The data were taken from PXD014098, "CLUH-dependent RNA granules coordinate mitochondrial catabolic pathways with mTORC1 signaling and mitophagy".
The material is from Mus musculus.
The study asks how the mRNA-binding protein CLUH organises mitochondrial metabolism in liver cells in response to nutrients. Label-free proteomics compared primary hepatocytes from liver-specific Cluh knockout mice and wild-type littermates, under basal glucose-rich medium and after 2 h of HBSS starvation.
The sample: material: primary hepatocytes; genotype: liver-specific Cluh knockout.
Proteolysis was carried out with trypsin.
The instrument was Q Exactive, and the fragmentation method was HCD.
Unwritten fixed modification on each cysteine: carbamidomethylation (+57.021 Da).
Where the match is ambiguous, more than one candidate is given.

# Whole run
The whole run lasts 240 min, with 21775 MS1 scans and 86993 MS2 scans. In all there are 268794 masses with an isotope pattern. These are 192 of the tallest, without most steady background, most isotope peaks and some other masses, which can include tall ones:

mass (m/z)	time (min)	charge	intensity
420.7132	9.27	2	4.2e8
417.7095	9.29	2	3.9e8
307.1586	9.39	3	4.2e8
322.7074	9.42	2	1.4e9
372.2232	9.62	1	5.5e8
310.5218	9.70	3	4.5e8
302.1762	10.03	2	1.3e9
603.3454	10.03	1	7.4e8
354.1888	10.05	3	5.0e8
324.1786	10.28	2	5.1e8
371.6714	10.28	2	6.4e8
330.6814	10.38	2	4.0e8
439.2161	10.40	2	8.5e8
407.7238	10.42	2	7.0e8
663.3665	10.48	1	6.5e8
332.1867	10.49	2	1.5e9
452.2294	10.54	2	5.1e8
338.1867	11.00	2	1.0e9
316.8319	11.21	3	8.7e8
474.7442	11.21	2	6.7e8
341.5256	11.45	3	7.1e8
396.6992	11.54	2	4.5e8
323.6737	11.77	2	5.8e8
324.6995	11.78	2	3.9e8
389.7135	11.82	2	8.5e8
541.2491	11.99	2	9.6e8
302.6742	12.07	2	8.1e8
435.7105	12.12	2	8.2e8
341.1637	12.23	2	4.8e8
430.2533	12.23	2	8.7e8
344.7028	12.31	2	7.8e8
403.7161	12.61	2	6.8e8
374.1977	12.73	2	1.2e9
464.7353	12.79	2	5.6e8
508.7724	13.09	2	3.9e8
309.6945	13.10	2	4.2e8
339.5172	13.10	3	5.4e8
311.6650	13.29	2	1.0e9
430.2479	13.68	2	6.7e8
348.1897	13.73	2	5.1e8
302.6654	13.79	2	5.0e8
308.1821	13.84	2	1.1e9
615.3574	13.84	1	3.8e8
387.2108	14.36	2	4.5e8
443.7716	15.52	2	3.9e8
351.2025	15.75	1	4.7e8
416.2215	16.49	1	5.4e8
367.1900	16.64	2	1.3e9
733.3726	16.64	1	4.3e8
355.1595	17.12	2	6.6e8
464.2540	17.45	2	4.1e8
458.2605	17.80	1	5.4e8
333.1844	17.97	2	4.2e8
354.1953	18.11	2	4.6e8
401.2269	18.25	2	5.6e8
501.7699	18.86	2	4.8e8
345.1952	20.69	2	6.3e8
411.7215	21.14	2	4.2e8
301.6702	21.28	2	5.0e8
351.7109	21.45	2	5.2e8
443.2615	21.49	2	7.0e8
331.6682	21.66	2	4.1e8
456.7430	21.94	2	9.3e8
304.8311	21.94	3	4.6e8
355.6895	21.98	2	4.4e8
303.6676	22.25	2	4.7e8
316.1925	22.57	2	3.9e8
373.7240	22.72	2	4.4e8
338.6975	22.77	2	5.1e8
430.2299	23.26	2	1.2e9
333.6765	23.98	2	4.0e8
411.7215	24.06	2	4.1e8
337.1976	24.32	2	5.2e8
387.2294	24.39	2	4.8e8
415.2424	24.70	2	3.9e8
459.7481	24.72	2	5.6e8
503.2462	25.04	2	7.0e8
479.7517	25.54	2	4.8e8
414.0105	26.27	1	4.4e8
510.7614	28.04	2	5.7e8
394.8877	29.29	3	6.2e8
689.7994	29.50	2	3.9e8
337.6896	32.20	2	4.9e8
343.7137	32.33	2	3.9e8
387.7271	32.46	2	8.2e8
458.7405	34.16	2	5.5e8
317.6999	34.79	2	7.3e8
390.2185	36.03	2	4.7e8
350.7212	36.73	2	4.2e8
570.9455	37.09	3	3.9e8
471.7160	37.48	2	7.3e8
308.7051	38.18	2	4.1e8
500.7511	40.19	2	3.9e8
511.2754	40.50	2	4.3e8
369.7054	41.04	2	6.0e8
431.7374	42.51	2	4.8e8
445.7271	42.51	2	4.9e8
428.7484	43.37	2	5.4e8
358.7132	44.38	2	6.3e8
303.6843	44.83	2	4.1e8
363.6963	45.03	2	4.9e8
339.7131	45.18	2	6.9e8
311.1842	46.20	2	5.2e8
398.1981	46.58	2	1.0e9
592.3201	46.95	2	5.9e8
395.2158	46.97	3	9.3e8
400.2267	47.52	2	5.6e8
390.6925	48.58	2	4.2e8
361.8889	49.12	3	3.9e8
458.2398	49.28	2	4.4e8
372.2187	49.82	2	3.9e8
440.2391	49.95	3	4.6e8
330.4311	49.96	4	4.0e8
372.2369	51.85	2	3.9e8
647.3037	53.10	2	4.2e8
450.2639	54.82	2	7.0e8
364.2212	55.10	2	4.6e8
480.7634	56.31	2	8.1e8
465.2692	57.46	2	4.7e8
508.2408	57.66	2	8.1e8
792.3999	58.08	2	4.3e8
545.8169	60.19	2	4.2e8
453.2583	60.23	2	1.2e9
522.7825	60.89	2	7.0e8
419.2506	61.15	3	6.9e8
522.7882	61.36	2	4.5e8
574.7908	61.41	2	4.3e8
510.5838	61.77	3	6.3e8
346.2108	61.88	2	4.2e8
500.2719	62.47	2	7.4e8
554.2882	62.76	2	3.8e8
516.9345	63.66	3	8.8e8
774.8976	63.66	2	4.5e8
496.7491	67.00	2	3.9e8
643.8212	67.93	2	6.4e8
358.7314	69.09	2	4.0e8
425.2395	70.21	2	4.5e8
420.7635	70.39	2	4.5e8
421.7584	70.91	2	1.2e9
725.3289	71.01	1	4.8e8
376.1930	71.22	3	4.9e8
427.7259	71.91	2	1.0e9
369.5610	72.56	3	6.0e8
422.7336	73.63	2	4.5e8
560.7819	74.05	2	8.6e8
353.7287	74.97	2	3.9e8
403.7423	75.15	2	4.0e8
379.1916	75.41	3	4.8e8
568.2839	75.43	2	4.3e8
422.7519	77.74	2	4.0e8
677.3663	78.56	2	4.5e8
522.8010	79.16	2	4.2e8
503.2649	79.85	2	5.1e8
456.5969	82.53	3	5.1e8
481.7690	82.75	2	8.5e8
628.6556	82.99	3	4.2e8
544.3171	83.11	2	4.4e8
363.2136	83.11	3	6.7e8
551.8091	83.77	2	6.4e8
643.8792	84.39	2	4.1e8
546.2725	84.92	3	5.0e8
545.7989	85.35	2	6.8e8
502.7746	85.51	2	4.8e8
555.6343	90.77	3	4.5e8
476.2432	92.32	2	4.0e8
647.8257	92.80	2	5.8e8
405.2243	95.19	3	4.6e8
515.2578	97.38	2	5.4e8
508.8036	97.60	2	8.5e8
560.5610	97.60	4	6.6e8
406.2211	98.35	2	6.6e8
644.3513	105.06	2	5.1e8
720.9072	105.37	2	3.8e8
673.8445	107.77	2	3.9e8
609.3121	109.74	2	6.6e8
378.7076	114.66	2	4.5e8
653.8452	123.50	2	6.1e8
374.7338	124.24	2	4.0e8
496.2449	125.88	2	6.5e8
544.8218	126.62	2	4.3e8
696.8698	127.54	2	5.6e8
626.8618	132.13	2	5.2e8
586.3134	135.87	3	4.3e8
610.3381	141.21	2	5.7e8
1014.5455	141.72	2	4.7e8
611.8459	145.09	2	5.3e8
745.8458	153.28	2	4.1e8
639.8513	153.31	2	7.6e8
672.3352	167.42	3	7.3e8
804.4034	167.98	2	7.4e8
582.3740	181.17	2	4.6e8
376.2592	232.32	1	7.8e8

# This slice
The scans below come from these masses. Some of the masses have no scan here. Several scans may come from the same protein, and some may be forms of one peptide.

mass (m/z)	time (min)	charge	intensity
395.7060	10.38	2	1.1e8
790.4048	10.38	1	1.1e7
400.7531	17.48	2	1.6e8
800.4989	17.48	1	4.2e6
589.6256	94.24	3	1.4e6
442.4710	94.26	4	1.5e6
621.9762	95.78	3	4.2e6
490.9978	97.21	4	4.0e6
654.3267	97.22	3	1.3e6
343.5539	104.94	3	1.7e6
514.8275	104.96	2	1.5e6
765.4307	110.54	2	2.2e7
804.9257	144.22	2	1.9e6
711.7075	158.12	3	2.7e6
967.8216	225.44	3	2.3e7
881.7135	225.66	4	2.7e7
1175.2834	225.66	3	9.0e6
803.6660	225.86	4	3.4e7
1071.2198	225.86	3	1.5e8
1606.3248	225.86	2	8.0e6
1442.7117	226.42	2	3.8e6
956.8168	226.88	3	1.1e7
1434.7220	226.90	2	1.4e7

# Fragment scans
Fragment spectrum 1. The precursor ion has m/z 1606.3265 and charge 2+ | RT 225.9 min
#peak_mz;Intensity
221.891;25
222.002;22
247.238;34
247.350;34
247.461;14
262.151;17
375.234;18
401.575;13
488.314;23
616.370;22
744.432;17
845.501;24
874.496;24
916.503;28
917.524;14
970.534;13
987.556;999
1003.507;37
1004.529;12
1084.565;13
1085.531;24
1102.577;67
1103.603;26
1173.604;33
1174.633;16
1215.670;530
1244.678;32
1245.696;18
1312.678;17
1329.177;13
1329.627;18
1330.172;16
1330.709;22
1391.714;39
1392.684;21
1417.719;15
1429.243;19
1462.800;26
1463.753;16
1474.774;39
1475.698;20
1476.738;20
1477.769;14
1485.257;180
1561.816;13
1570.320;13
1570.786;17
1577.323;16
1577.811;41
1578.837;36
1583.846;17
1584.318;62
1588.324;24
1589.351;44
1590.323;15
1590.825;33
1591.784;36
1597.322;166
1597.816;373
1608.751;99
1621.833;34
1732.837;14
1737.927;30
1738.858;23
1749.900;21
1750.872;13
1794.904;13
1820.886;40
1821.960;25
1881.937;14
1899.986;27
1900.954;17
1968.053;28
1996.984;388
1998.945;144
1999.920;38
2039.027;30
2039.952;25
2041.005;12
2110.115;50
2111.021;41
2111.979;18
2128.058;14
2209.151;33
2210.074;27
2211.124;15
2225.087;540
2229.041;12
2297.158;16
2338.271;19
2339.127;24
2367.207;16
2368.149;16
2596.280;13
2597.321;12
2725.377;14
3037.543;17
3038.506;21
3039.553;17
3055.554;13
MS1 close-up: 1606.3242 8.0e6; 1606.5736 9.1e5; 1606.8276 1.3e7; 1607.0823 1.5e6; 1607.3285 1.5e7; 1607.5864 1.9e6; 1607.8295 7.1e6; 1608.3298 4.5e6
Call: LELAQYREVAAFAQFGSDLDAATQQLLSR [very strong]
Protein: ATP synthase F(1) complex subunit alpha, mitochondrial (Atp5f1a, Q03265)
Peak annotations:
- 987.556: y9
- 2225.087: b20
- 1215.670: y11
- 1996.984: b18
- 1597.816: p-NH3++
- 1485.257: y27++
- 1597.322: p-H2O++
- 1102.577: b9
- 1820.886: y17
- 1474.774: y14
- 1391.714: b12
- 1003.507: b8
- 1621.833: y15
- 1173.604: b10
- 2209.151: y21
- 1590.825: b14
- 1244.678: b11
- 2039.027: y19
- 1737.927: b15
- 916.503: y8
- 845.501: y7
- 488.314: y4
- 616.370: y5
- 1330.709: y12
- 1749.900: y16
- 1476.738: y27-NH3++
- 375.234: y3
- 3037.543: b28
- 1312.678: y12-H2O
- 262.151: y2
- 744.432: y6
- 2367.207: b22
- 1417.719: y13
- 1732.837: y16-NH3
- 1881.937: b17
- 1084.565: b9-H2O
- 1794.904: b16
- 2596.280: b24
- 1329.177: y24++
- 970.534: y9-NH3

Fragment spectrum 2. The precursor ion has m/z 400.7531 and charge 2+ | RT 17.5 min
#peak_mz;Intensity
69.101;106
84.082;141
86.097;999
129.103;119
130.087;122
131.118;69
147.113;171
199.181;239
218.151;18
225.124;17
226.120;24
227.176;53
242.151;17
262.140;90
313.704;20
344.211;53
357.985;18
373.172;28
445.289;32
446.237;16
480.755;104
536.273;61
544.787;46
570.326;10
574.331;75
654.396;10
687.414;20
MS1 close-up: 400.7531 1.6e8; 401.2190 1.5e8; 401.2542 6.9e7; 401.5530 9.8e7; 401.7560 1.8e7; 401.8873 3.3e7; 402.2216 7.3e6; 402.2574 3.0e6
Call: LLERAAK [very strong]
Protein: ATP synthase F(1) complex subunit alpha, mitochondrial (Atp5f1a, Q03265)
Peak annotations:
- 86.097: imm L/I
- 199.181: a2
- 147.113: y1
- 84.082: imm K-NH3
- 130.087: y1-NH3
- 129.103: y1-H2O
- 574.331: y5
- 227.176: b2
- 344.211: y6++
- 445.289: y4
- 687.414: y6
- 218.151: y2
- 654.396: b6

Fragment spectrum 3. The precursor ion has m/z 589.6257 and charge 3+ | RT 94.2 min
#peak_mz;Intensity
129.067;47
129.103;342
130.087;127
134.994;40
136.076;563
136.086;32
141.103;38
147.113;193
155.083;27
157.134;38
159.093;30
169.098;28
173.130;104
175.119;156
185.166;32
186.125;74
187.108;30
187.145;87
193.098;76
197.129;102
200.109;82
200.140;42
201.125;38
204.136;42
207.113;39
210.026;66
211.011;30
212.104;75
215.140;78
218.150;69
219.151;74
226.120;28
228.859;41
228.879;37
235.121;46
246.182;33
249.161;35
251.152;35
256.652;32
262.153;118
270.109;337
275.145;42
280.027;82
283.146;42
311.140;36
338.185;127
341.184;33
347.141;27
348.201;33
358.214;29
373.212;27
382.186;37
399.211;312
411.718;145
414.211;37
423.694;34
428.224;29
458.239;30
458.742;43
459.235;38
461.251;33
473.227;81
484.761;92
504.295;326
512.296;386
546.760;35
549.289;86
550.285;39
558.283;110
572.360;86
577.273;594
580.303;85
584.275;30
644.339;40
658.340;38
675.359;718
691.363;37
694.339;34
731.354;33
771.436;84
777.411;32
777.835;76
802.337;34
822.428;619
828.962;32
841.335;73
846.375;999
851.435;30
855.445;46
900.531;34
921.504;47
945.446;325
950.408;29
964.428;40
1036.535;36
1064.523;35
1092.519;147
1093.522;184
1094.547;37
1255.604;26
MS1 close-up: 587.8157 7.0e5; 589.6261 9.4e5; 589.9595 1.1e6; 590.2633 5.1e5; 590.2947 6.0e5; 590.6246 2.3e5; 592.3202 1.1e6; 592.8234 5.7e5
Call: GREAYPGDVFYLHSR [very strong]
Protein: ATP synthase F(1) complex subunit alpha, mitochondrial (Atp5f1a, Q03265)
Peak annotations:
- 846.375: b8
- 675.359: y5
- 822.428: y6
- 577.273: b5
- 136.076: imm Y
- 512.296: y4
- 270.109: internal-PGD
- 945.446: b9
- 399.211: y3
- 1093.522: b10 isotope
- 175.119: y1
- 1092.519: b10
- 411.718: y6++
- 338.185: y5++
- 262.153: y2
- 200.109: y3++
- 473.227: b9++
- 921.504: y7
- 283.146: internal-FY-CO
- 658.340: y5-NH3
- 414.211: b4
- 382.186: y3-NH3
- 311.140: internal-FY
- 1036.535: y8
- 546.760: b10++
- 1064.523: a10
- 251.152: internal-LH
- 423.694: b8++
- 461.251: y7++
- 731.354: b7
- 256.652: y4++
- 155.083: internal-PG

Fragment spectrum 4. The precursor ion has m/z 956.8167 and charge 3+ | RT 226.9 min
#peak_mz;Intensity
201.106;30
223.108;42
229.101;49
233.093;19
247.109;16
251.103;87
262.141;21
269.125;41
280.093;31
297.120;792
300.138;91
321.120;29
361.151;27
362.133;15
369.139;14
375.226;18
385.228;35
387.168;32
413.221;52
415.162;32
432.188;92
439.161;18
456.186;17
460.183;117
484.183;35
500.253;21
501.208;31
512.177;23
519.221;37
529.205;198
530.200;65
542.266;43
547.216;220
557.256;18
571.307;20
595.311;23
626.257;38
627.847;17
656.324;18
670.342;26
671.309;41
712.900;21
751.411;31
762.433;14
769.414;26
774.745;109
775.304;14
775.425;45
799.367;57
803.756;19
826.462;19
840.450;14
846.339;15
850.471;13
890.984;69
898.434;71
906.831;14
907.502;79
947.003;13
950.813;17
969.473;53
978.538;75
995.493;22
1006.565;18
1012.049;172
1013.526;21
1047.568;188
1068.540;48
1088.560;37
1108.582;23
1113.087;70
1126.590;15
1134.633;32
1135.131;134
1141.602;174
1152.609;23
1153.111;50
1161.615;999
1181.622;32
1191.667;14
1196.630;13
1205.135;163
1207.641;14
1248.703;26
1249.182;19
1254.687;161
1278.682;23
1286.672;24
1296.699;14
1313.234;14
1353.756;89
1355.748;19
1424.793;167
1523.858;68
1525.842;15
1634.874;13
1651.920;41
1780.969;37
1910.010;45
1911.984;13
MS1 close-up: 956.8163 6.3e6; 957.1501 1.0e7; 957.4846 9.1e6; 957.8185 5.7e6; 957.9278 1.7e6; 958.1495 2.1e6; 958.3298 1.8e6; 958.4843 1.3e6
Call: [Gln->pyro-Glu]-QGQYSPMAIEEQVAVIYAGVRGYLDK [very strong]
Protein: ATP synthase F(1) complex subunit alpha, mitochondrial (Atp5f1a, Q03265)
Peak annotations:
- 1161.615: y21++
- 297.120: b3
- 547.216: b5
- 529.205: b5-H2O
- 1047.568: y19++
- 1141.602: y10
- 1012.049: y18++
- 1424.793: y13
- 1205.135: y22++
- 1254.687: y11
- 460.183: b4
- 432.188: a4
- 300.138: internal-PMA
- 1353.756: y12
- 251.103: internal-YS
- 907.502: y8
- 978.538: y9
- 1113.087: y20++
- 890.984: y16++
- 1523.858: y14
- 413.221: internal-PMAI
- 1153.111: y21-NH3++
- 229.101: internal-PM
- 1910.010: y17
- 542.266: internal-PMAIE
- 223.108: internal-YS-CO
- 269.125: a3
- 671.309: internal-PMAIEE
- 1651.920: y15
- 626.257: b6-H2O
- 1780.969: y16
- 519.221: a5
- 387.168: internal-SPMA
- 280.093: b3-NH3
- 751.411: y6
- 201.106: internal-PM-CO
- 1286.672: y23++
- 595.311: y5
- 1152.609: y21-H2O++
- 712.900: y13++
- 262.141: y2
- 571.307: y10++
- 233.093: internal-YS-H2O
- 826.462: y15++
- 375.226: y3
- 950.813: p-H2O+++
- 627.847: y11++
- 846.339: b8
- 775.304: b7
- 762.433: y14++

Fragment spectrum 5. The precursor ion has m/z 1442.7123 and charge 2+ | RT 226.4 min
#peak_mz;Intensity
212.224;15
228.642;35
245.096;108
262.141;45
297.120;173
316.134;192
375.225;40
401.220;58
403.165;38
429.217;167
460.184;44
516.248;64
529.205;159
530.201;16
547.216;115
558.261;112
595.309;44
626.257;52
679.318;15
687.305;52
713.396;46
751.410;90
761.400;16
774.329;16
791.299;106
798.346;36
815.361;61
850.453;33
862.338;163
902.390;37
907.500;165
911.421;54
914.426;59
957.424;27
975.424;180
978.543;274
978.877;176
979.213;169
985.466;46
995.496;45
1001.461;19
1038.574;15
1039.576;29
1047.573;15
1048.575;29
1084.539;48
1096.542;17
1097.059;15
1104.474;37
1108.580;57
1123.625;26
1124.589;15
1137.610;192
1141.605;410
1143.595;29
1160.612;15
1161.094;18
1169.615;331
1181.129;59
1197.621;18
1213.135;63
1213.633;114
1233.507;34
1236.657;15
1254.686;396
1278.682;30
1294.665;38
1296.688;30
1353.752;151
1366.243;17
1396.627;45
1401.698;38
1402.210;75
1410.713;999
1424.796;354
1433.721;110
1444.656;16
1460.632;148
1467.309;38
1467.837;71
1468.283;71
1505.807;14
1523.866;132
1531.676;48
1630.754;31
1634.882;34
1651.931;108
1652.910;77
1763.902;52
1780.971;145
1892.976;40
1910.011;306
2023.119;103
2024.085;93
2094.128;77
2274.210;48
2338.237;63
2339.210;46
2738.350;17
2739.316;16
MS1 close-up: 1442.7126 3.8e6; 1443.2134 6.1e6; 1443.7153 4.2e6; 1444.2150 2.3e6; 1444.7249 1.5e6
Against scan 4, this peptide measures about 15.98 Da heavier. Shared peaks include scan 4's y11, y12, y13, y14, y15, y16, y17 and y19++. Shifted by that mass, divided by the ion's charge: that scan's b7 to 791.299, b8 to 862.338, y21++ to 1169.615, y22++ to 1213.135, y23++ to 1294.665.
Call: [Gln->pyro-Glu]-QGQYSPM[Oxidation]AIEEQVAVIYAGVRGYLDK [very strong]
Protein: ATP synthase F(1) complex subunit alpha, mitochondrial (Atp5f1a, Q03265)
Peak annotations:
- 1410.713: p-CH4SO++
- 1141.605: y10
- 1254.686: y11
- 1424.796: y13
- 1169.615: y21++
- 1910.011: y17
- 978.543: y9
- 316.134: internal-PM[Oxidation]A
- 1137.610: y21-CH4SO++
- 975.424: b9
- 297.120: b3
- 429.217: internal-PM[Oxidation]AI
- 907.500: y8
- 862.338: b8
- 529.205: b5-H2O
- 1353.752: y12
- 1460.632: b13
- 1780.971: y16
- 1523.866: y14
- 547.216: b5
- 1213.633: y22++ isotope
- 558.261: internal-PM[Oxidation]AIE
- 1433.721: p-H2O++
- 245.096: internal-PM[Oxidation]
- 1651.931: y15
- 791.299: b7
- 2023.119: y18
- 751.410: y6
- 2094.128: y19
- 1213.135: y22++
- 2338.237: y21
- 1181.129: y22-CH4SO++
- 626.257: b6-H2O
- 687.305: internal-PM[Oxidation]AIEE
- 2274.210: y21-CH4SO
- 1531.676: b14
- 262.141: y2
- 460.184: b4
- 595.309: y5
- 1892.976: y17-NH3
- 375.225: y3
- 403.165: internal-SPM[Oxidation]A
- 1294.665: y23++
- 1104.474: b10
- 798.346: b8-CH4SO
- 1634.882: y15-NH3
- 1233.507: b11
- 1630.754: b15
- 957.424: b9-H2O
- 1161.094: y21-NH3++
- 2738.350: b25
- 1160.612: y21-H2O++
- 1124.589: y10-NH3
- 1038.574: y19-H2O++
- 1236.657: y11-H2O
- 1047.573: y19++

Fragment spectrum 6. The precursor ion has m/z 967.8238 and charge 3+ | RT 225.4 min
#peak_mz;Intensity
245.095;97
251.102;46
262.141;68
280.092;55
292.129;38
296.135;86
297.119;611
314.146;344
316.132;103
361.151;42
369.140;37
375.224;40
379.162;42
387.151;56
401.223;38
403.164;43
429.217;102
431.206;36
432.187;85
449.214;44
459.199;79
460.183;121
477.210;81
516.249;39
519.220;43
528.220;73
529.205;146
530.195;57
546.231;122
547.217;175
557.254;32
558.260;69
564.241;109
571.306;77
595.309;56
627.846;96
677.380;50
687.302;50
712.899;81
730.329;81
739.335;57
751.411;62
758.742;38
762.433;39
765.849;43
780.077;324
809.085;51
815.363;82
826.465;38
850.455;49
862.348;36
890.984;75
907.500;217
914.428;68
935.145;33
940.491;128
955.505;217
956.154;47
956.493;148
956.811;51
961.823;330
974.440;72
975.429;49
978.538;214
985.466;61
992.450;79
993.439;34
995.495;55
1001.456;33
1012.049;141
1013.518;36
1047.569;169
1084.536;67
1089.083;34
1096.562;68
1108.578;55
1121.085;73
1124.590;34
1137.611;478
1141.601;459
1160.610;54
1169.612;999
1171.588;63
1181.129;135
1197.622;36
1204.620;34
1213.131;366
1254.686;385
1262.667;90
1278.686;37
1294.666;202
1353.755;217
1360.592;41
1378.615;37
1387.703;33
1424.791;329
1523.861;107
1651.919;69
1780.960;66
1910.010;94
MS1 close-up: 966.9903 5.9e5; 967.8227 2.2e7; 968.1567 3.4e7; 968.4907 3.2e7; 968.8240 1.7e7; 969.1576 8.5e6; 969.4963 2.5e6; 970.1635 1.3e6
Relative to scan 5, the neutral mass is about 17.04 Da heavier. The peaks in common include scan 5's y14, y15, y16, y17, y19++, y21++, y22++ and y23++. Moved by the same mass: scan 5's b9 to 992.450.
Call: QGQYSPM[Oxidation]AIEEQVAVIYAGVRGYLDK [very strong]
Protein: ATP synthase F(1) complex subunit alpha, mitochondrial (Atp5f1a, Q03265)
Peak annotations:
- 1169.612: y21++
- 297.119: b3-NH3
- 1137.611: y21-CH4SO++
- 1141.601: y10
- 1254.686: y11
- 1213.131: y22++
- 314.146: b3
- 961.823: p-H2O+++
- 1424.791: y13
- 1353.755: y12
- 955.505: y17++
- 907.500: y8
- 978.538: y9
- 1294.666: y23++
- 547.217: b5-NH3
- 1047.569: y19++
- 1012.049: y18++
- 1181.129: y22-CH4SO++
- 546.231: b5-H2O
- 460.183: b4-NH3
- 564.241: b5
- 1523.861: y14
- 316.132: internal-PM[Oxidation]A
- 429.217: internal-PM[Oxidation]AI
- 245.095: internal-PM[Oxidation]
- 627.846: y11++
- 1910.010: y17
- 1262.667: y23-CH4SO++
- 296.135: b3-H2O
- 815.363: b8-CH4SO
- 477.210: b4
- 712.899: y13++
- 459.199: b4-H2O
- 992.450: b9
- 571.306: y10++
- 890.984: y16++
- 1121.085: y20++
- 974.440: b9-H2O
- 558.260: internal-PM[Oxidation]AIE
- 1651.919: y15
- 262.141: y2
- 1780.960: y16
- 751.411: y6
- 595.309: y5
- 387.151: internal-EEQ
- 1160.610: y21-H2O++
- 687.302: internal-PM[Oxidation]AIEE
- 677.380: y12++
- 975.429: b9-NH3
- 251.102: internal-YS
- 449.214: a4
- 403.164: internal-SPM[Oxidation]A
- 379.162: internal-QYS
- 361.151: internal-QYS-H2O
- 1360.592: b12-H2O
- 375.224: y3
- 762.433: y14++
- 292.129: internal-QY
- 826.465: y15++
- 369.140: internal-EEQ-H2O
- 862.348: b8-NH3
- 1089.083: y20-CH4SO++
- 1204.620: y22-NH3++

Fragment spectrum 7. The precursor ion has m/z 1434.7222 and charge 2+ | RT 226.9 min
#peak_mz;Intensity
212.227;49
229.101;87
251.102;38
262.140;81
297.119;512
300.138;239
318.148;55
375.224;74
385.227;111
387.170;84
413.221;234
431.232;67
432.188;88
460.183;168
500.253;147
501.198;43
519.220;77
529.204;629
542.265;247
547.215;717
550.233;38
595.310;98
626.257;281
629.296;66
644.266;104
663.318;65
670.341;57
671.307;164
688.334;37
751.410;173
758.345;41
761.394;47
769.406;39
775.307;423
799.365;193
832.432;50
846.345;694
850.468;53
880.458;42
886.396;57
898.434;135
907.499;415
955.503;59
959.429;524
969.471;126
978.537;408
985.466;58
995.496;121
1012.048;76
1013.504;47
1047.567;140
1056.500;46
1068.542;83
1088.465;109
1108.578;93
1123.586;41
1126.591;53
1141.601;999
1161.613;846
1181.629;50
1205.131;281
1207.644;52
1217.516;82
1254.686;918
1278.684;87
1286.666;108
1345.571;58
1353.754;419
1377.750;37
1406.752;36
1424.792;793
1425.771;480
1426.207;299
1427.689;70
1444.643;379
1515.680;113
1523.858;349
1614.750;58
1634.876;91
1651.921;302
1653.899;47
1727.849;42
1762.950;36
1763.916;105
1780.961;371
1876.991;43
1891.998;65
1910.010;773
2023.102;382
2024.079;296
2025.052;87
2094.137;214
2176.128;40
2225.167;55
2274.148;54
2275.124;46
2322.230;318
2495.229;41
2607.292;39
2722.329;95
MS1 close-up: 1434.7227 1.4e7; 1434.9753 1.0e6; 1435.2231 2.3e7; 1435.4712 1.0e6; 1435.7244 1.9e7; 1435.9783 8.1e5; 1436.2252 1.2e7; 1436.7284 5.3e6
Same neutral mass as scan 4, at another charge and at about the same time. Recurring here: scan 4's y15, y16, y17, y18++, y19++, y21++, y22++ and y23++.
Call: [Gln->pyro-Glu]-QGQYSPMAIEEQVAVIYAGVRGYLDK [very strong]
Protein: ATP synthase F(1) complex subunit alpha, mitochondrial (Atp5f1a, Q03265)
Peak annotations:
- 1141.601: y10
- 1254.686: y11
- 1161.613: y21++
- 1424.792: y13
- 1910.010: y17
- 547.215: b5
- 846.345: b8
- 529.204: b5-H2O
- 959.429: b9
- 297.119: b3
- 775.307: b7
- 1353.754: y12
- 907.499: y8
- 978.537: y9
- 2023.102: y18
- 1444.643: b13
- 1780.961: y16
- 1523.858: y14
- 2322.230: y21
- 1651.921: y15
- 1426.207: p-NH3++
- 1205.131: y22++
- 626.257: b6-H2O
- 542.265: internal-PMAIE
- 300.138: internal-PMA
- 413.221: internal-PMAI
- 2094.137: y19
- 751.410: y6
- 460.183: b4
- 671.307: internal-PMAIEE
- 1047.567: y19++
- 1515.680: b14
- 1088.465: b10
- 1286.666: y23++
- 644.266: b6
- 595.310: y5
- 2722.329: b25
- 432.188: a4
- 229.101: internal-PM
- 387.170: internal-SPMA
- 1217.516: b11
- 262.140: y2
- 519.220: a5
- 1012.048: y18++
- 375.224: y3
- 1891.998: y17-H2O
- 955.503: y17++
- 1614.750: b15
- 1345.571: b12
- 2225.167: y20
- 1123.586: y10-H2O
- 2607.292: b24
- 251.102: internal-YS
- 1762.950: y16-H2O

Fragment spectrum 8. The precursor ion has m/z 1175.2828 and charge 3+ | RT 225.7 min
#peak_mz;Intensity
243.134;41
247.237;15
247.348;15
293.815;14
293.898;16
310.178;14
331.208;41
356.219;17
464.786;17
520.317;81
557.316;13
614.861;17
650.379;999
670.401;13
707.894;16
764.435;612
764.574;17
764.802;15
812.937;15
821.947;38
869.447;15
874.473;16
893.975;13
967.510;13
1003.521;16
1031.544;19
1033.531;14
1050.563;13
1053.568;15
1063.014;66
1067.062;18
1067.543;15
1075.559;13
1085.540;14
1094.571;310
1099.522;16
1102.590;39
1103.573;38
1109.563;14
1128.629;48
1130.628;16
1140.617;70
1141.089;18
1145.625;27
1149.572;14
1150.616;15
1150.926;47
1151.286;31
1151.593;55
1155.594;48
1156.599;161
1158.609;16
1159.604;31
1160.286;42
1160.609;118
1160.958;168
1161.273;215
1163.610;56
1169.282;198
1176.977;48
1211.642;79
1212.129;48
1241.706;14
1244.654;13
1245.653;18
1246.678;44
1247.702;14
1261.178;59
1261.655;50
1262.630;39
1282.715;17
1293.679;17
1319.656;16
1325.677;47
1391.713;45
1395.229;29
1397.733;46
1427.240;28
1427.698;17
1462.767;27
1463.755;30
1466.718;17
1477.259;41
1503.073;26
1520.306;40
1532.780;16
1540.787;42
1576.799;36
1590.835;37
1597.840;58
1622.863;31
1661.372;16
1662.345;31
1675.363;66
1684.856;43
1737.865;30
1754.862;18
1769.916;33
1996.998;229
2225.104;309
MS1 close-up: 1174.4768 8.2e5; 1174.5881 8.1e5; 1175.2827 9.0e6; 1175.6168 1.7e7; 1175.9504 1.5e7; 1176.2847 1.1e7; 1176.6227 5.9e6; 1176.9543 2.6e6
Against scan 1, the neutral mass is about 312.19 Da heavier. Shared peaks include that scan's b8, b9, b11, b12, b14, b18 and b20.
Call: LELAQYREVAAFAQFGSDLDAATQQLLSRGVR [very strong]
Protein: ATP synthase F(1) complex subunit alpha, mitochondrial (Atp5f1a, Q03265)
Peak annotations:
- 650.379: y12++
- 764.435: y14++
- 1094.571: y30+++
- 2225.104: b20
- 1996.998: b18
- 1169.282: p-H2O+++
- 1156.599: b10-NH3
- 1211.642: y23++
- 1675.363: b31++
- 1261.178: y24++
- 1155.594: b10-H2O
- 1325.677: y25++
- 1397.733: y13-NH3
- 1391.713: b12
- 1540.787: y28-NH3++
- 243.134: b2
- 331.208: y3
- 1102.590: b9
- 821.947: y15++
- 1590.835: b14
- 1769.916: y17-NH3
- 1737.865: b15
- 1395.229: y26-NH3++
- 1462.767: b13
- 1031.544: y19++
- 1067.062: y20++
- 1245.653: b11 isotope
- 1282.715: y12-NH3
- 356.219: b3
- 614.861: y11++
- 1466.718: b27-H2O++
- 464.786: y8++
- 1003.521: b8
- 707.894: y13++
- 874.473: b7
- 812.937: y15-H2O++
- 869.447: b15++
- 1244.654: b11
- 670.401: y6-NH3
- 557.316: y5-NH3
- 967.510: y18++
- 893.975: y17++

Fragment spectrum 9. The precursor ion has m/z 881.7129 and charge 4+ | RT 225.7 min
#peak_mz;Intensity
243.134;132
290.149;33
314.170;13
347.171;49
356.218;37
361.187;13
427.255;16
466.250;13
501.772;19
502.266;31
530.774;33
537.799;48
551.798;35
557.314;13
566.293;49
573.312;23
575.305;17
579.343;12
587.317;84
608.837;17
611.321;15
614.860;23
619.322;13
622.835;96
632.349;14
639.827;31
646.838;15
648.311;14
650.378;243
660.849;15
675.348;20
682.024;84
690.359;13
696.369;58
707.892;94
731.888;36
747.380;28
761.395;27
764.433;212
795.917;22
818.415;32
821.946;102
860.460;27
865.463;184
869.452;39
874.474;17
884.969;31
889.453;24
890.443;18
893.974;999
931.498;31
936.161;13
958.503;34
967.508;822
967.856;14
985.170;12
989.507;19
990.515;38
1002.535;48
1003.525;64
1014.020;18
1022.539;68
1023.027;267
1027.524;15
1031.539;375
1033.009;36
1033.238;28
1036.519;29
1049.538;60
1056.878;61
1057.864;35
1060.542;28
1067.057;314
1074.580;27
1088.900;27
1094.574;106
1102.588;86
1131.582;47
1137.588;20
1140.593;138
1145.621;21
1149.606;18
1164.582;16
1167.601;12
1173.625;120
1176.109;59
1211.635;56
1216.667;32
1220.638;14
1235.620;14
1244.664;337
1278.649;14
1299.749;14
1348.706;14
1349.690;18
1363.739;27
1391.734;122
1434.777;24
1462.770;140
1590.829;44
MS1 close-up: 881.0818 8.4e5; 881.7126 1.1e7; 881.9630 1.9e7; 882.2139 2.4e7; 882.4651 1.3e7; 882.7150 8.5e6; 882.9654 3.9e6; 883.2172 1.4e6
The same neutral mass as scan 8, in a different charge state and at about the same time. The peaks in common include that scan's y14++, y15++, y17++, y18++, y19++, y20++, y23++ and y30+++.
Call: LELAQYREVAAFAQFGSDLDAATQQLLSRGVR [very strong]
Protein: ATP synthase F(1) complex subunit alpha, mitochondrial (Atp5f1a, Q03265)
Peak annotations:
- 893.974: y17++
- 967.508: y18++
- 1031.539: y19++
- 1244.664: b11
- 1067.057: y20++
- 1023.027: y19-NH3++
- 650.378: y12++
- 764.433: y14++
- 865.463: y16++
- 1462.770: b13
- 1140.593: y21++
- 243.134: b2
- 1391.734: b12
- 1173.625: b10
- 1094.574: y30+++
- 821.946: y15++
- 622.835: b11++
- 707.892: y13++
- 1102.588: b9
- 587.317: b10++
- 1022.539: y19-H2O++
- 1003.525: b8
- 1056.878: y29+++
- 1176.109: y22++
- 696.369: b12++
- 1211.635: y23++
- 347.171: internal-FAQ
- 1131.582: y21-H2O++
- 1590.829: b14
- 869.452: b15++
- 990.515: y27+++
- 356.218: b3
- 731.888: b13++
- 551.798: b9++
- 958.503: y18-H2O++
- 290.149: internal-AAF
- 1216.667: a11
- 884.969: y17-H2O++
- 502.266: b8++
- 1363.739: a12
- 889.453: b16-NH3++
- 1434.777: a13
- 614.860: y11++
- 795.917: b14++
- 1137.588: y31+++
- 874.474: b7
- 427.255: b4
- 1299.749: y12
- 936.161: y26+++
- 557.314: y5-NH3
- 361.187: internal-AAFA
- 314.170: internal-ELA
- 579.343: y10++
- 1167.601: y22-NH3++

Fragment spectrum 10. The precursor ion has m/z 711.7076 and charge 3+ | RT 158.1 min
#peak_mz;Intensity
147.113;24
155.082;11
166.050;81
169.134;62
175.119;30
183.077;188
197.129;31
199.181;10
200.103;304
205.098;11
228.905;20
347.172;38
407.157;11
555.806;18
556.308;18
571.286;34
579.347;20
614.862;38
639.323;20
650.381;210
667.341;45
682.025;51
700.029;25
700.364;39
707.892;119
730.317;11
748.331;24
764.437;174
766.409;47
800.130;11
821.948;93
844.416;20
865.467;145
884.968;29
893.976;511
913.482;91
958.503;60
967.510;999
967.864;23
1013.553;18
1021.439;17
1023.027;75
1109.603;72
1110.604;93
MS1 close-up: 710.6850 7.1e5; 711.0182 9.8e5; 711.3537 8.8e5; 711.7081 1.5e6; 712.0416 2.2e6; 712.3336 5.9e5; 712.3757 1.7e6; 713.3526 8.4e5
Against scan 9, this peptide measures about 1390.72 Da lighter. Recurring here: that scan's y11++, y12++, y13++, y14++, y15++, y16++, y17++ and y18++. Moved by the same mass: scan 9's b14 to 200.103 (b2 here).
Call: AQFGSDLDAATQQLLSRGVR [very strong]
Protein: ATP synthase F(1) complex subunit alpha, mitochondrial (Atp5f1a, Q03265)
Peak annotations:
- 967.510: y18++
- 893.976: y17++
- 200.103: b2
- 650.381: y12++
- 183.077: b2-NH3
- 764.437: y14++
- 865.467: y16++
- 707.892: y13++
- 821.948: y15++
- 1023.027: y19-NH3++
- 958.503: y18-H2O++
- 347.172: b3
- 614.862: y11++
- 175.119: y1
- 884.968: y17-H2O++
- 579.347: y10++
- 407.157: internal-FGSD
- 205.098: internal-FG

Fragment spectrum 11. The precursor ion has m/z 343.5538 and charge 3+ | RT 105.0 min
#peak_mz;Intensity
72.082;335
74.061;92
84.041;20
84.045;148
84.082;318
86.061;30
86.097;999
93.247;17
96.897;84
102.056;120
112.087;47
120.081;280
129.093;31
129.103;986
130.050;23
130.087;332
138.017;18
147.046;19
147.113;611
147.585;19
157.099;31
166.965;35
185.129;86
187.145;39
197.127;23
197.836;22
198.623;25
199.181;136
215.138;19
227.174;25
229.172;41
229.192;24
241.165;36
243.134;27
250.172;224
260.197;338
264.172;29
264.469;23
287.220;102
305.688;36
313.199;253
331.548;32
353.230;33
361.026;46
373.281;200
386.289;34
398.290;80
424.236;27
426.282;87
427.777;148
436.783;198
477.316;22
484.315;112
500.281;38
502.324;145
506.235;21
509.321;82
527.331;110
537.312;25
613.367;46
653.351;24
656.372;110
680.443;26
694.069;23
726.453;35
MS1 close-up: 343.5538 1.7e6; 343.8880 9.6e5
Call: GVRLTELLK [very strong]
Protein: ATP synthase F(1) complex subunit alpha, mitochondrial (Atp5f1a, Q03265)
Peak annotations:
- 86.097: imm L/I
- 129.103: a2
- 147.113: y1
- 260.197: y2
- 72.082: imm V
- 130.087: y1-NH3
- 84.082: imm K-NH3
- 313.199: b3
- 373.281: y3
- 436.783: y7++
- 84.045: imm E-H2O
- 427.777: y7-H2O++
- 502.324: y4
- 199.181: internal-LL-CO
- 102.056: imm E
- 484.315: y4-H2O
- 656.372: b6
- 527.331: b5
- 74.061: y1++
- 426.282: b4
- 509.321: b5-H2O
- 398.290: a4
- 112.087: imm R-NH3
- 187.145: y3++
- 500.281: internal-RLTE
- 157.099: b2
- 264.172: b5++
- 243.134: internal-EL
- 227.174: internal-LL
- 197.127: internal-LT-H2O
- 477.316: y8-H2O++
- 215.138: internal-LT

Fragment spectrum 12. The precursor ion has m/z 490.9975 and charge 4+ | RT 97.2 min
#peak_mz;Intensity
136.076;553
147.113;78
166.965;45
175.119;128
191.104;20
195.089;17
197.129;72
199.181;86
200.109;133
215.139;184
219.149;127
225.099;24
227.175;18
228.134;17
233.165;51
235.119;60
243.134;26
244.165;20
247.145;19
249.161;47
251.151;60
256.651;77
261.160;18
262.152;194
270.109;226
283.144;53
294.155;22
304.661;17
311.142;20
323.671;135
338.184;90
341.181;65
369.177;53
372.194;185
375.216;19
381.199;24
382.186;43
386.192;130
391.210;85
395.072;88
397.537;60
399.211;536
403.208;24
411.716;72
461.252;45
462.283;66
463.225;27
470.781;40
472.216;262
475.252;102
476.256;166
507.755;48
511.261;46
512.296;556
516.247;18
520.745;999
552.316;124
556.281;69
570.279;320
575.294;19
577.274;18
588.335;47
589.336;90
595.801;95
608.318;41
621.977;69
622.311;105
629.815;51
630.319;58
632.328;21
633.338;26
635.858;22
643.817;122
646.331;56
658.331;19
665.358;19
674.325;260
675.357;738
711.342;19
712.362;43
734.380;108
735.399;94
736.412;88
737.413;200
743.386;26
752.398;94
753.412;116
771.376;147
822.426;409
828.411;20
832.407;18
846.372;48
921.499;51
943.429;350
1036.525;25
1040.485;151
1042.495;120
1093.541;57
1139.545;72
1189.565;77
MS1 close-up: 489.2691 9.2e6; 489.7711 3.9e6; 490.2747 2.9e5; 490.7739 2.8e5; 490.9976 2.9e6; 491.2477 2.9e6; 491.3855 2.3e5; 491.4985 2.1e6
Compared with scan 3, this peptide measures about 194.11 Da heavier. The peaks in common include scan 3's y4++, y5, y5++, y6, y6++, y7, y7++ and y8. Moved by the same mass, divided by the ion's charge: that scan's b4 to 608.318 (b6 here), b5 to 771.376 (b7 here), b8 to 1040.485 (b10 here), b8++ to 520.745 (b10++ here), b9 to 1139.545 (b11 here).
Call: PPGREAYPGDVFYLHSR [very strong]
Protein: ATP synthase F(1) complex subunit alpha, mitochondrial (Atp5f1a, Q03265)
Peak annotations:
- 520.745: b10++
- 675.357: y5
- 512.296: y4
- 136.076: imm Y
- 399.211: y3
- 822.426: y6
- 570.279: b11++
- 674.325: internal-PGREAY
- 270.109: internal-PGD
- 262.152: y2
- 1040.485: b10
- 771.376: b7
- 200.109: y3++
- 386.192: b7++
- 175.119: y1
- 219.149: internal-VF-CO
- 643.817: b12++
- 622.311: y16+++ isotope
- 595.801: y10++
- 338.184: y5++
- 391.210: b4-NH3
- 256.651: y4++
- 1139.545: b11
- 411.716: y6++
- 621.977: y16+++
- 251.151: internal-LH
- 397.537: y10+++
- 1093.541: y9
- 369.177: internal-PGDV
- 283.144: internal-FY-CO
- 921.499: y7
- 511.261: internal-PGREA
- 461.252: y7++
- 382.186: y3-NH3
- 608.318: b6
- 463.225: b9++
- 743.386: a7
- 1036.525: y8
- 381.199: y3-H2O
- 225.099: internal-HS
- 403.208: y6-NH3++
- 191.104: y3-H2O++
- 311.142: internal-FY
- 658.331: y5-NH3
- 247.145: internal-VF
- 516.247: internal-PGDVF
- 304.661: b6++

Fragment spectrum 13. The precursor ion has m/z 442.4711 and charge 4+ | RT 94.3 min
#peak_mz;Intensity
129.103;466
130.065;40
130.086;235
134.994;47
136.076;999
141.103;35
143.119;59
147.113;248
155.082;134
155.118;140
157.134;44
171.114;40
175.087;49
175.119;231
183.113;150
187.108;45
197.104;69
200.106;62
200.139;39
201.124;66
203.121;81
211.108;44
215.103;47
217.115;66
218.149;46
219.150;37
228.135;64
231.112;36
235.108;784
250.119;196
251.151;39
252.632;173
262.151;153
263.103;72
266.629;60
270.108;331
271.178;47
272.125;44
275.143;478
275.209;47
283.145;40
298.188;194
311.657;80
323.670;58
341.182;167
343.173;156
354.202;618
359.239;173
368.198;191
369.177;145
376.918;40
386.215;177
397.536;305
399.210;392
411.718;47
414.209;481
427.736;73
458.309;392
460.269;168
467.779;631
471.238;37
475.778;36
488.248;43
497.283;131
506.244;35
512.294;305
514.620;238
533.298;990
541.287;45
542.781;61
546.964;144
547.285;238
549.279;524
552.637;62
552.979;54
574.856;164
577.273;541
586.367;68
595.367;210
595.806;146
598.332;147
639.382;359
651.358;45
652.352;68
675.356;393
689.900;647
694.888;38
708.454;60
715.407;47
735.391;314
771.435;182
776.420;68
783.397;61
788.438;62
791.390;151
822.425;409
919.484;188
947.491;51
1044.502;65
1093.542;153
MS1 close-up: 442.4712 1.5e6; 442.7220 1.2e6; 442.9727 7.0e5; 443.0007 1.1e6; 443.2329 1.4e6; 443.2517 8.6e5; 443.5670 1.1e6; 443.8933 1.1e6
Same neutral mass as scan 3, at another charge and at about the same time. The peaks in common include that scan's y1, y2, y3, y3++, y4, y5, y6 and y6++.
Call: GREAYPGDVFYLHSR [very strong]
Protein: ATP synthase F(1) complex subunit alpha, mitochondrial (Atp5f1a, Q03265)
Peak annotations:
- 136.076: imm Y
- 577.273: b5
- 549.279: a5
- 414.209: b4
- 822.425: y6
- 675.356: y5
- 399.210: y3
- 270.108: internal-PGD
- 512.294: y4
- 397.536: y10+++
- 175.119: y1
- 386.215: a4
- 343.173: b3
- 262.151: y2
- 1093.542: y9
- 595.806: y10++
- 369.177: internal-PGDV
- 197.104: b2-NH3
- 200.106: y3++
- 411.718: y6++
- 272.125: internal-GDV

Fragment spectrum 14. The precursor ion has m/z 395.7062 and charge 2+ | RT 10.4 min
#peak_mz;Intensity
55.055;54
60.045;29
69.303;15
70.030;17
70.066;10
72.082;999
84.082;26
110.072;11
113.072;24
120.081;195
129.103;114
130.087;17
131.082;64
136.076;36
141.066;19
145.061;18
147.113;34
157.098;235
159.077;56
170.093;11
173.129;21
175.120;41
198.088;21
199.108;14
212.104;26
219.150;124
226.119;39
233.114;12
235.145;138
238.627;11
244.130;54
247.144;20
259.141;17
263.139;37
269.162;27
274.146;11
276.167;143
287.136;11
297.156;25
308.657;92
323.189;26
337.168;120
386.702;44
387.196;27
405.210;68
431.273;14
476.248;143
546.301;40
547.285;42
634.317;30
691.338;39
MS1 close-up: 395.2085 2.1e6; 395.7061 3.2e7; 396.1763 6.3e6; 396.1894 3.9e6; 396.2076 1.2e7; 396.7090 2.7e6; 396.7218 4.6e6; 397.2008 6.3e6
Call: VGSAAQ[Deamidated]TR [very strong]
Protein: ATP synthase F(1) complex subunit alpha, mitochondrial (Atp5f1a, Q03265)
Peak annotations:
- 72.082: imm V
- 157.098: b2
- 276.167: y2
- 476.248: y4
- 337.168: y7-H2O++
- 129.103: a2
- 308.657: y6-H2O++
- 405.210: y3
- 131.082: internal-SA-CO
- 159.077: internal-SA
- 244.130: b3
- 386.702: p-H2O++
- 547.285: y5
- 175.120: y1
- 226.119: b3-H2O
- 691.338: y7
- 634.317: y6
- 60.045: imm S
- 387.196: p-NH3++
- 297.156: b4-H2O
- 141.066: internal-SA-H2O
- 145.061: internal-GS
- 259.141: y2-NH3
- 238.627: y4++
- 287.136: internal-GSAA
- 274.146: y5++

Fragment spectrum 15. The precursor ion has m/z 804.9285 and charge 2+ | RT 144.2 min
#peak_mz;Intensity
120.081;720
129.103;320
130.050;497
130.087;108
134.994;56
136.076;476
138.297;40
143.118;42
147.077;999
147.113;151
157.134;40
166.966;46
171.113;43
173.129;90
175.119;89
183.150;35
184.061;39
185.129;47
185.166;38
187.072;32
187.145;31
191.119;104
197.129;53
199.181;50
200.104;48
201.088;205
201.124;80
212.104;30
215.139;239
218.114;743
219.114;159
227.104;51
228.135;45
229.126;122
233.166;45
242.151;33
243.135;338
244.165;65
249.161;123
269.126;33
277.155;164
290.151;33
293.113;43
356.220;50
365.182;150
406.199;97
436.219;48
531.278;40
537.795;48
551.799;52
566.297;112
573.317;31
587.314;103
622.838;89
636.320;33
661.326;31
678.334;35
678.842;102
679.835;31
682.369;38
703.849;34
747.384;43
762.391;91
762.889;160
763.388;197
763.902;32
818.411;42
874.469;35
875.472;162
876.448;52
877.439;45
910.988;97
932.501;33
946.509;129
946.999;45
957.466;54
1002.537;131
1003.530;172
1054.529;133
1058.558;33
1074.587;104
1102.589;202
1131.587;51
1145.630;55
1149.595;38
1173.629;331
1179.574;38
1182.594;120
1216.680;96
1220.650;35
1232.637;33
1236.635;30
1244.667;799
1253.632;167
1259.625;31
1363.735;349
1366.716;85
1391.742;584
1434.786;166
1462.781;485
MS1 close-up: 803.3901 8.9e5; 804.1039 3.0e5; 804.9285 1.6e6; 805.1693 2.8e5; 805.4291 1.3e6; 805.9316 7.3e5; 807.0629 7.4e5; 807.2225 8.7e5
Compared with scan 1, the neutral mass is about 1602.80 Da lighter. Shared peaks include scan 1's b9, b10, b11 and b12. Moved by the same mass: scan 1's y19 to 436.219 (y4 here).
Call: LELAQYREVAAFAQ [strong]
Protein: ATP synthase F(1) complex subunit alpha, mitochondrial (Atp5f1a, Q03265)
Peak annotations:
- 147.077: y1
- 1244.667: b11
- 218.114: y2
- 120.081: imm F
- 1391.742: b12
- 130.050: y1-NH3
- 1462.781: b13
- 136.076: imm Y
- 1363.735: a12
- 243.135: b2
- 1173.629: b10
- 215.139: a2
- 201.088: y2-NH3
- 1102.589: b9
- 1003.530: b8
- 1253.632: y11
- 1434.786: a13
- 219.114: internal-AF
- 365.182: y3
- 1054.529: y9
- 1182.594: y10
- 191.119: internal-AF-CO
- 587.314: b10++
- 1216.680: a11
- 622.838: b11++
- 1366.716: y12
- 1145.630: a10
- 551.799: b9++
- 356.220: b3
- 436.219: y4
- 200.104: y2-H2O
- 185.129: internal-LA
- 171.113: internal-VA
- 143.118: internal-VA-CO
- 157.134: internal-LA-CO
- 290.151: internal-AAF
- 242.151: internal-VAA

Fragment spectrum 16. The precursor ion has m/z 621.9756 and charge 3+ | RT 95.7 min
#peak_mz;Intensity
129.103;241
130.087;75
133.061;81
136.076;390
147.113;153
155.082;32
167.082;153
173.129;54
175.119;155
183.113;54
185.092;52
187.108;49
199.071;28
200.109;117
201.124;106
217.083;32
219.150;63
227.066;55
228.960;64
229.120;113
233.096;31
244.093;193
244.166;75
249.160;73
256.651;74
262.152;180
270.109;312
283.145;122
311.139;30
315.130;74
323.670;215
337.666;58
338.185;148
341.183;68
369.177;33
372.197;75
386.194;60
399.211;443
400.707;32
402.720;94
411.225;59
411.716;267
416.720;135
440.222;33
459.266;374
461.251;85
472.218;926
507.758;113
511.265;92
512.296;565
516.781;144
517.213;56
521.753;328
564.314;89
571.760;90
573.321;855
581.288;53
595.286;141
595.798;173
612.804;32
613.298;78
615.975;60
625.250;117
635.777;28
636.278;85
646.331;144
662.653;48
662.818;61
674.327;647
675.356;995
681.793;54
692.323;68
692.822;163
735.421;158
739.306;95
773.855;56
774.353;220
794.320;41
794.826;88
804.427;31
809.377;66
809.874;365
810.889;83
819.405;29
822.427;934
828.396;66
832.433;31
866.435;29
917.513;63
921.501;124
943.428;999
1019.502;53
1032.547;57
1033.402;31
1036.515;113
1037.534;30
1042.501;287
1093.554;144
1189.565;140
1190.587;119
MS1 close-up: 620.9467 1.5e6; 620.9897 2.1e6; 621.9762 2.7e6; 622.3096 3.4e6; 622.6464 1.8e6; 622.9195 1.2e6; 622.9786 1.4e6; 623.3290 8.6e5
Against scan 13, this peptide measures about 97.05 Da heavier. The peaks in common include that scan's y3, y3++, y4, y5, y6, y6++, y9 and y10++. Shifted by that mass: that scan's b3 to 440.222 (b4 here), b4 to 511.265 (b5 here), b5 to 674.327 (b6 here).
Call: PGREAYPGDVFYLHSR [very strong]
Protein: ATP synthase F(1) complex subunit alpha, mitochondrial (Atp5f1a, Q03265)
Peak annotations:
- 943.428: b9
- 675.356: y5
- 822.427: y6
- 472.218: b9++
- 674.327: b6
- 512.296: y4
- 399.211: y3
- 136.076: imm Y
- 521.753: b10++
- 270.109: internal-PGD
- 1042.501: b10
- 411.716: y6++
- 262.152: y2
- 595.798: y10++
- 175.119: y1
- 338.185: y5++
- 646.331: a6
- 1093.554: y9
- 595.286: b11++
- 1189.565: b11
- 921.501: y7
- 283.145: internal-FY-CO
- 1190.587: y10
- 200.109: y3++
- 1036.515: y8
- 511.265: b5
- 461.251: y7++
- 256.651: y4++
- 828.396: b8
- 386.194: b7++
- 615.975: p-H2O+++
- 337.666: b6++
- 1019.502: y8-NH3
- 440.222: b4
- 369.177: internal-PGDV
- 155.082: b2
- 804.427: y6-H2O
- 311.139: internal-FY

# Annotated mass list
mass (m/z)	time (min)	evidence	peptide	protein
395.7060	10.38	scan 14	VGSAAQ[Deamidated]TR	Atp5f1a
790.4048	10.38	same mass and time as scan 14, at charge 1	VGSAAQ[Deamidated]TR	Atp5f1a
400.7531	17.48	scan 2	LLERAAK	Atp5f1a
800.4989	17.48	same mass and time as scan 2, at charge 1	LLERAAK	Atp5f1a
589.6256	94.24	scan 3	GREAYPGDVFYLHSR	Atp5f1a
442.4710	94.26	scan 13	GREAYPGDVFYLHSR	Atp5f1a
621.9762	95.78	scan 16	PGREAYPGDVFYLHSR	Atp5f1a
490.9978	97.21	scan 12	PPGREAYPGDVFYLHSR	Atp5f1a
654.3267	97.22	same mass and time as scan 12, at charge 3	PPGREAYPGDVFYLHSR	Atp5f1a
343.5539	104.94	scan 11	GVRLTELLK	Atp5f1a
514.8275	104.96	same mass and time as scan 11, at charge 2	GVRLTELLK	Atp5f1a
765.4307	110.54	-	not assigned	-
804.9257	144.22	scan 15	LELAQYREVAAFAQ	Atp5f1a
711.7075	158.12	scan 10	AQFGSDLDAATQQLLSRGVR	Atp5f1a
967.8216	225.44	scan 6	QGQYSPM[Oxidation]AIEEQVAVIYAGVRGYLDK	Atp5f1a
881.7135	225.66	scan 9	LELAQYREVAAFAQFGSDLDAATQQLLSRGVR	Atp5f1a
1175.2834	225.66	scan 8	LELAQYREVAAFAQFGSDLDAATQQLLSRGVR	Atp5f1a
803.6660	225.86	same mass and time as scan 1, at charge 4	LELAQYREVAAFAQFGSDLDAATQQLLSR	Atp5f1a
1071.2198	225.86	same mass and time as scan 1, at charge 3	LELAQYREVAAFAQFGSDLDAATQQLLSR	Atp5f1a
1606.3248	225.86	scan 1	LELAQYREVAAFAQFGSDLDAATQQLLSR	Atp5f1a
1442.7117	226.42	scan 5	[Gln->pyro-Glu]-QGQYSPM[Oxidation]AIEEQVAVIYAGVRGYLDK	Atp5f1a
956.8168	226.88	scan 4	[Gln->pyro-Glu]-QGQYSPMAIEEQVAVIYAGVRGYLDK	Atp5f1a
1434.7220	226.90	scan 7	[Gln->pyro-Glu]-QGQYSPMAIEEQVAVIYAGVRGYLDK	Atp5f1a

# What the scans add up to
- Scans 1, 2, 3, 4, 5, 6, 7, 8, 9, 10, 11, 12, 13, 14, 15 and 16: 11 peptides of ATP synthase F(1) complex subunit alpha, mitochondrial (Atp5f1a, Q03265). These scans cover residues 331-354, 417-424 and 435-498 of its 553 residues.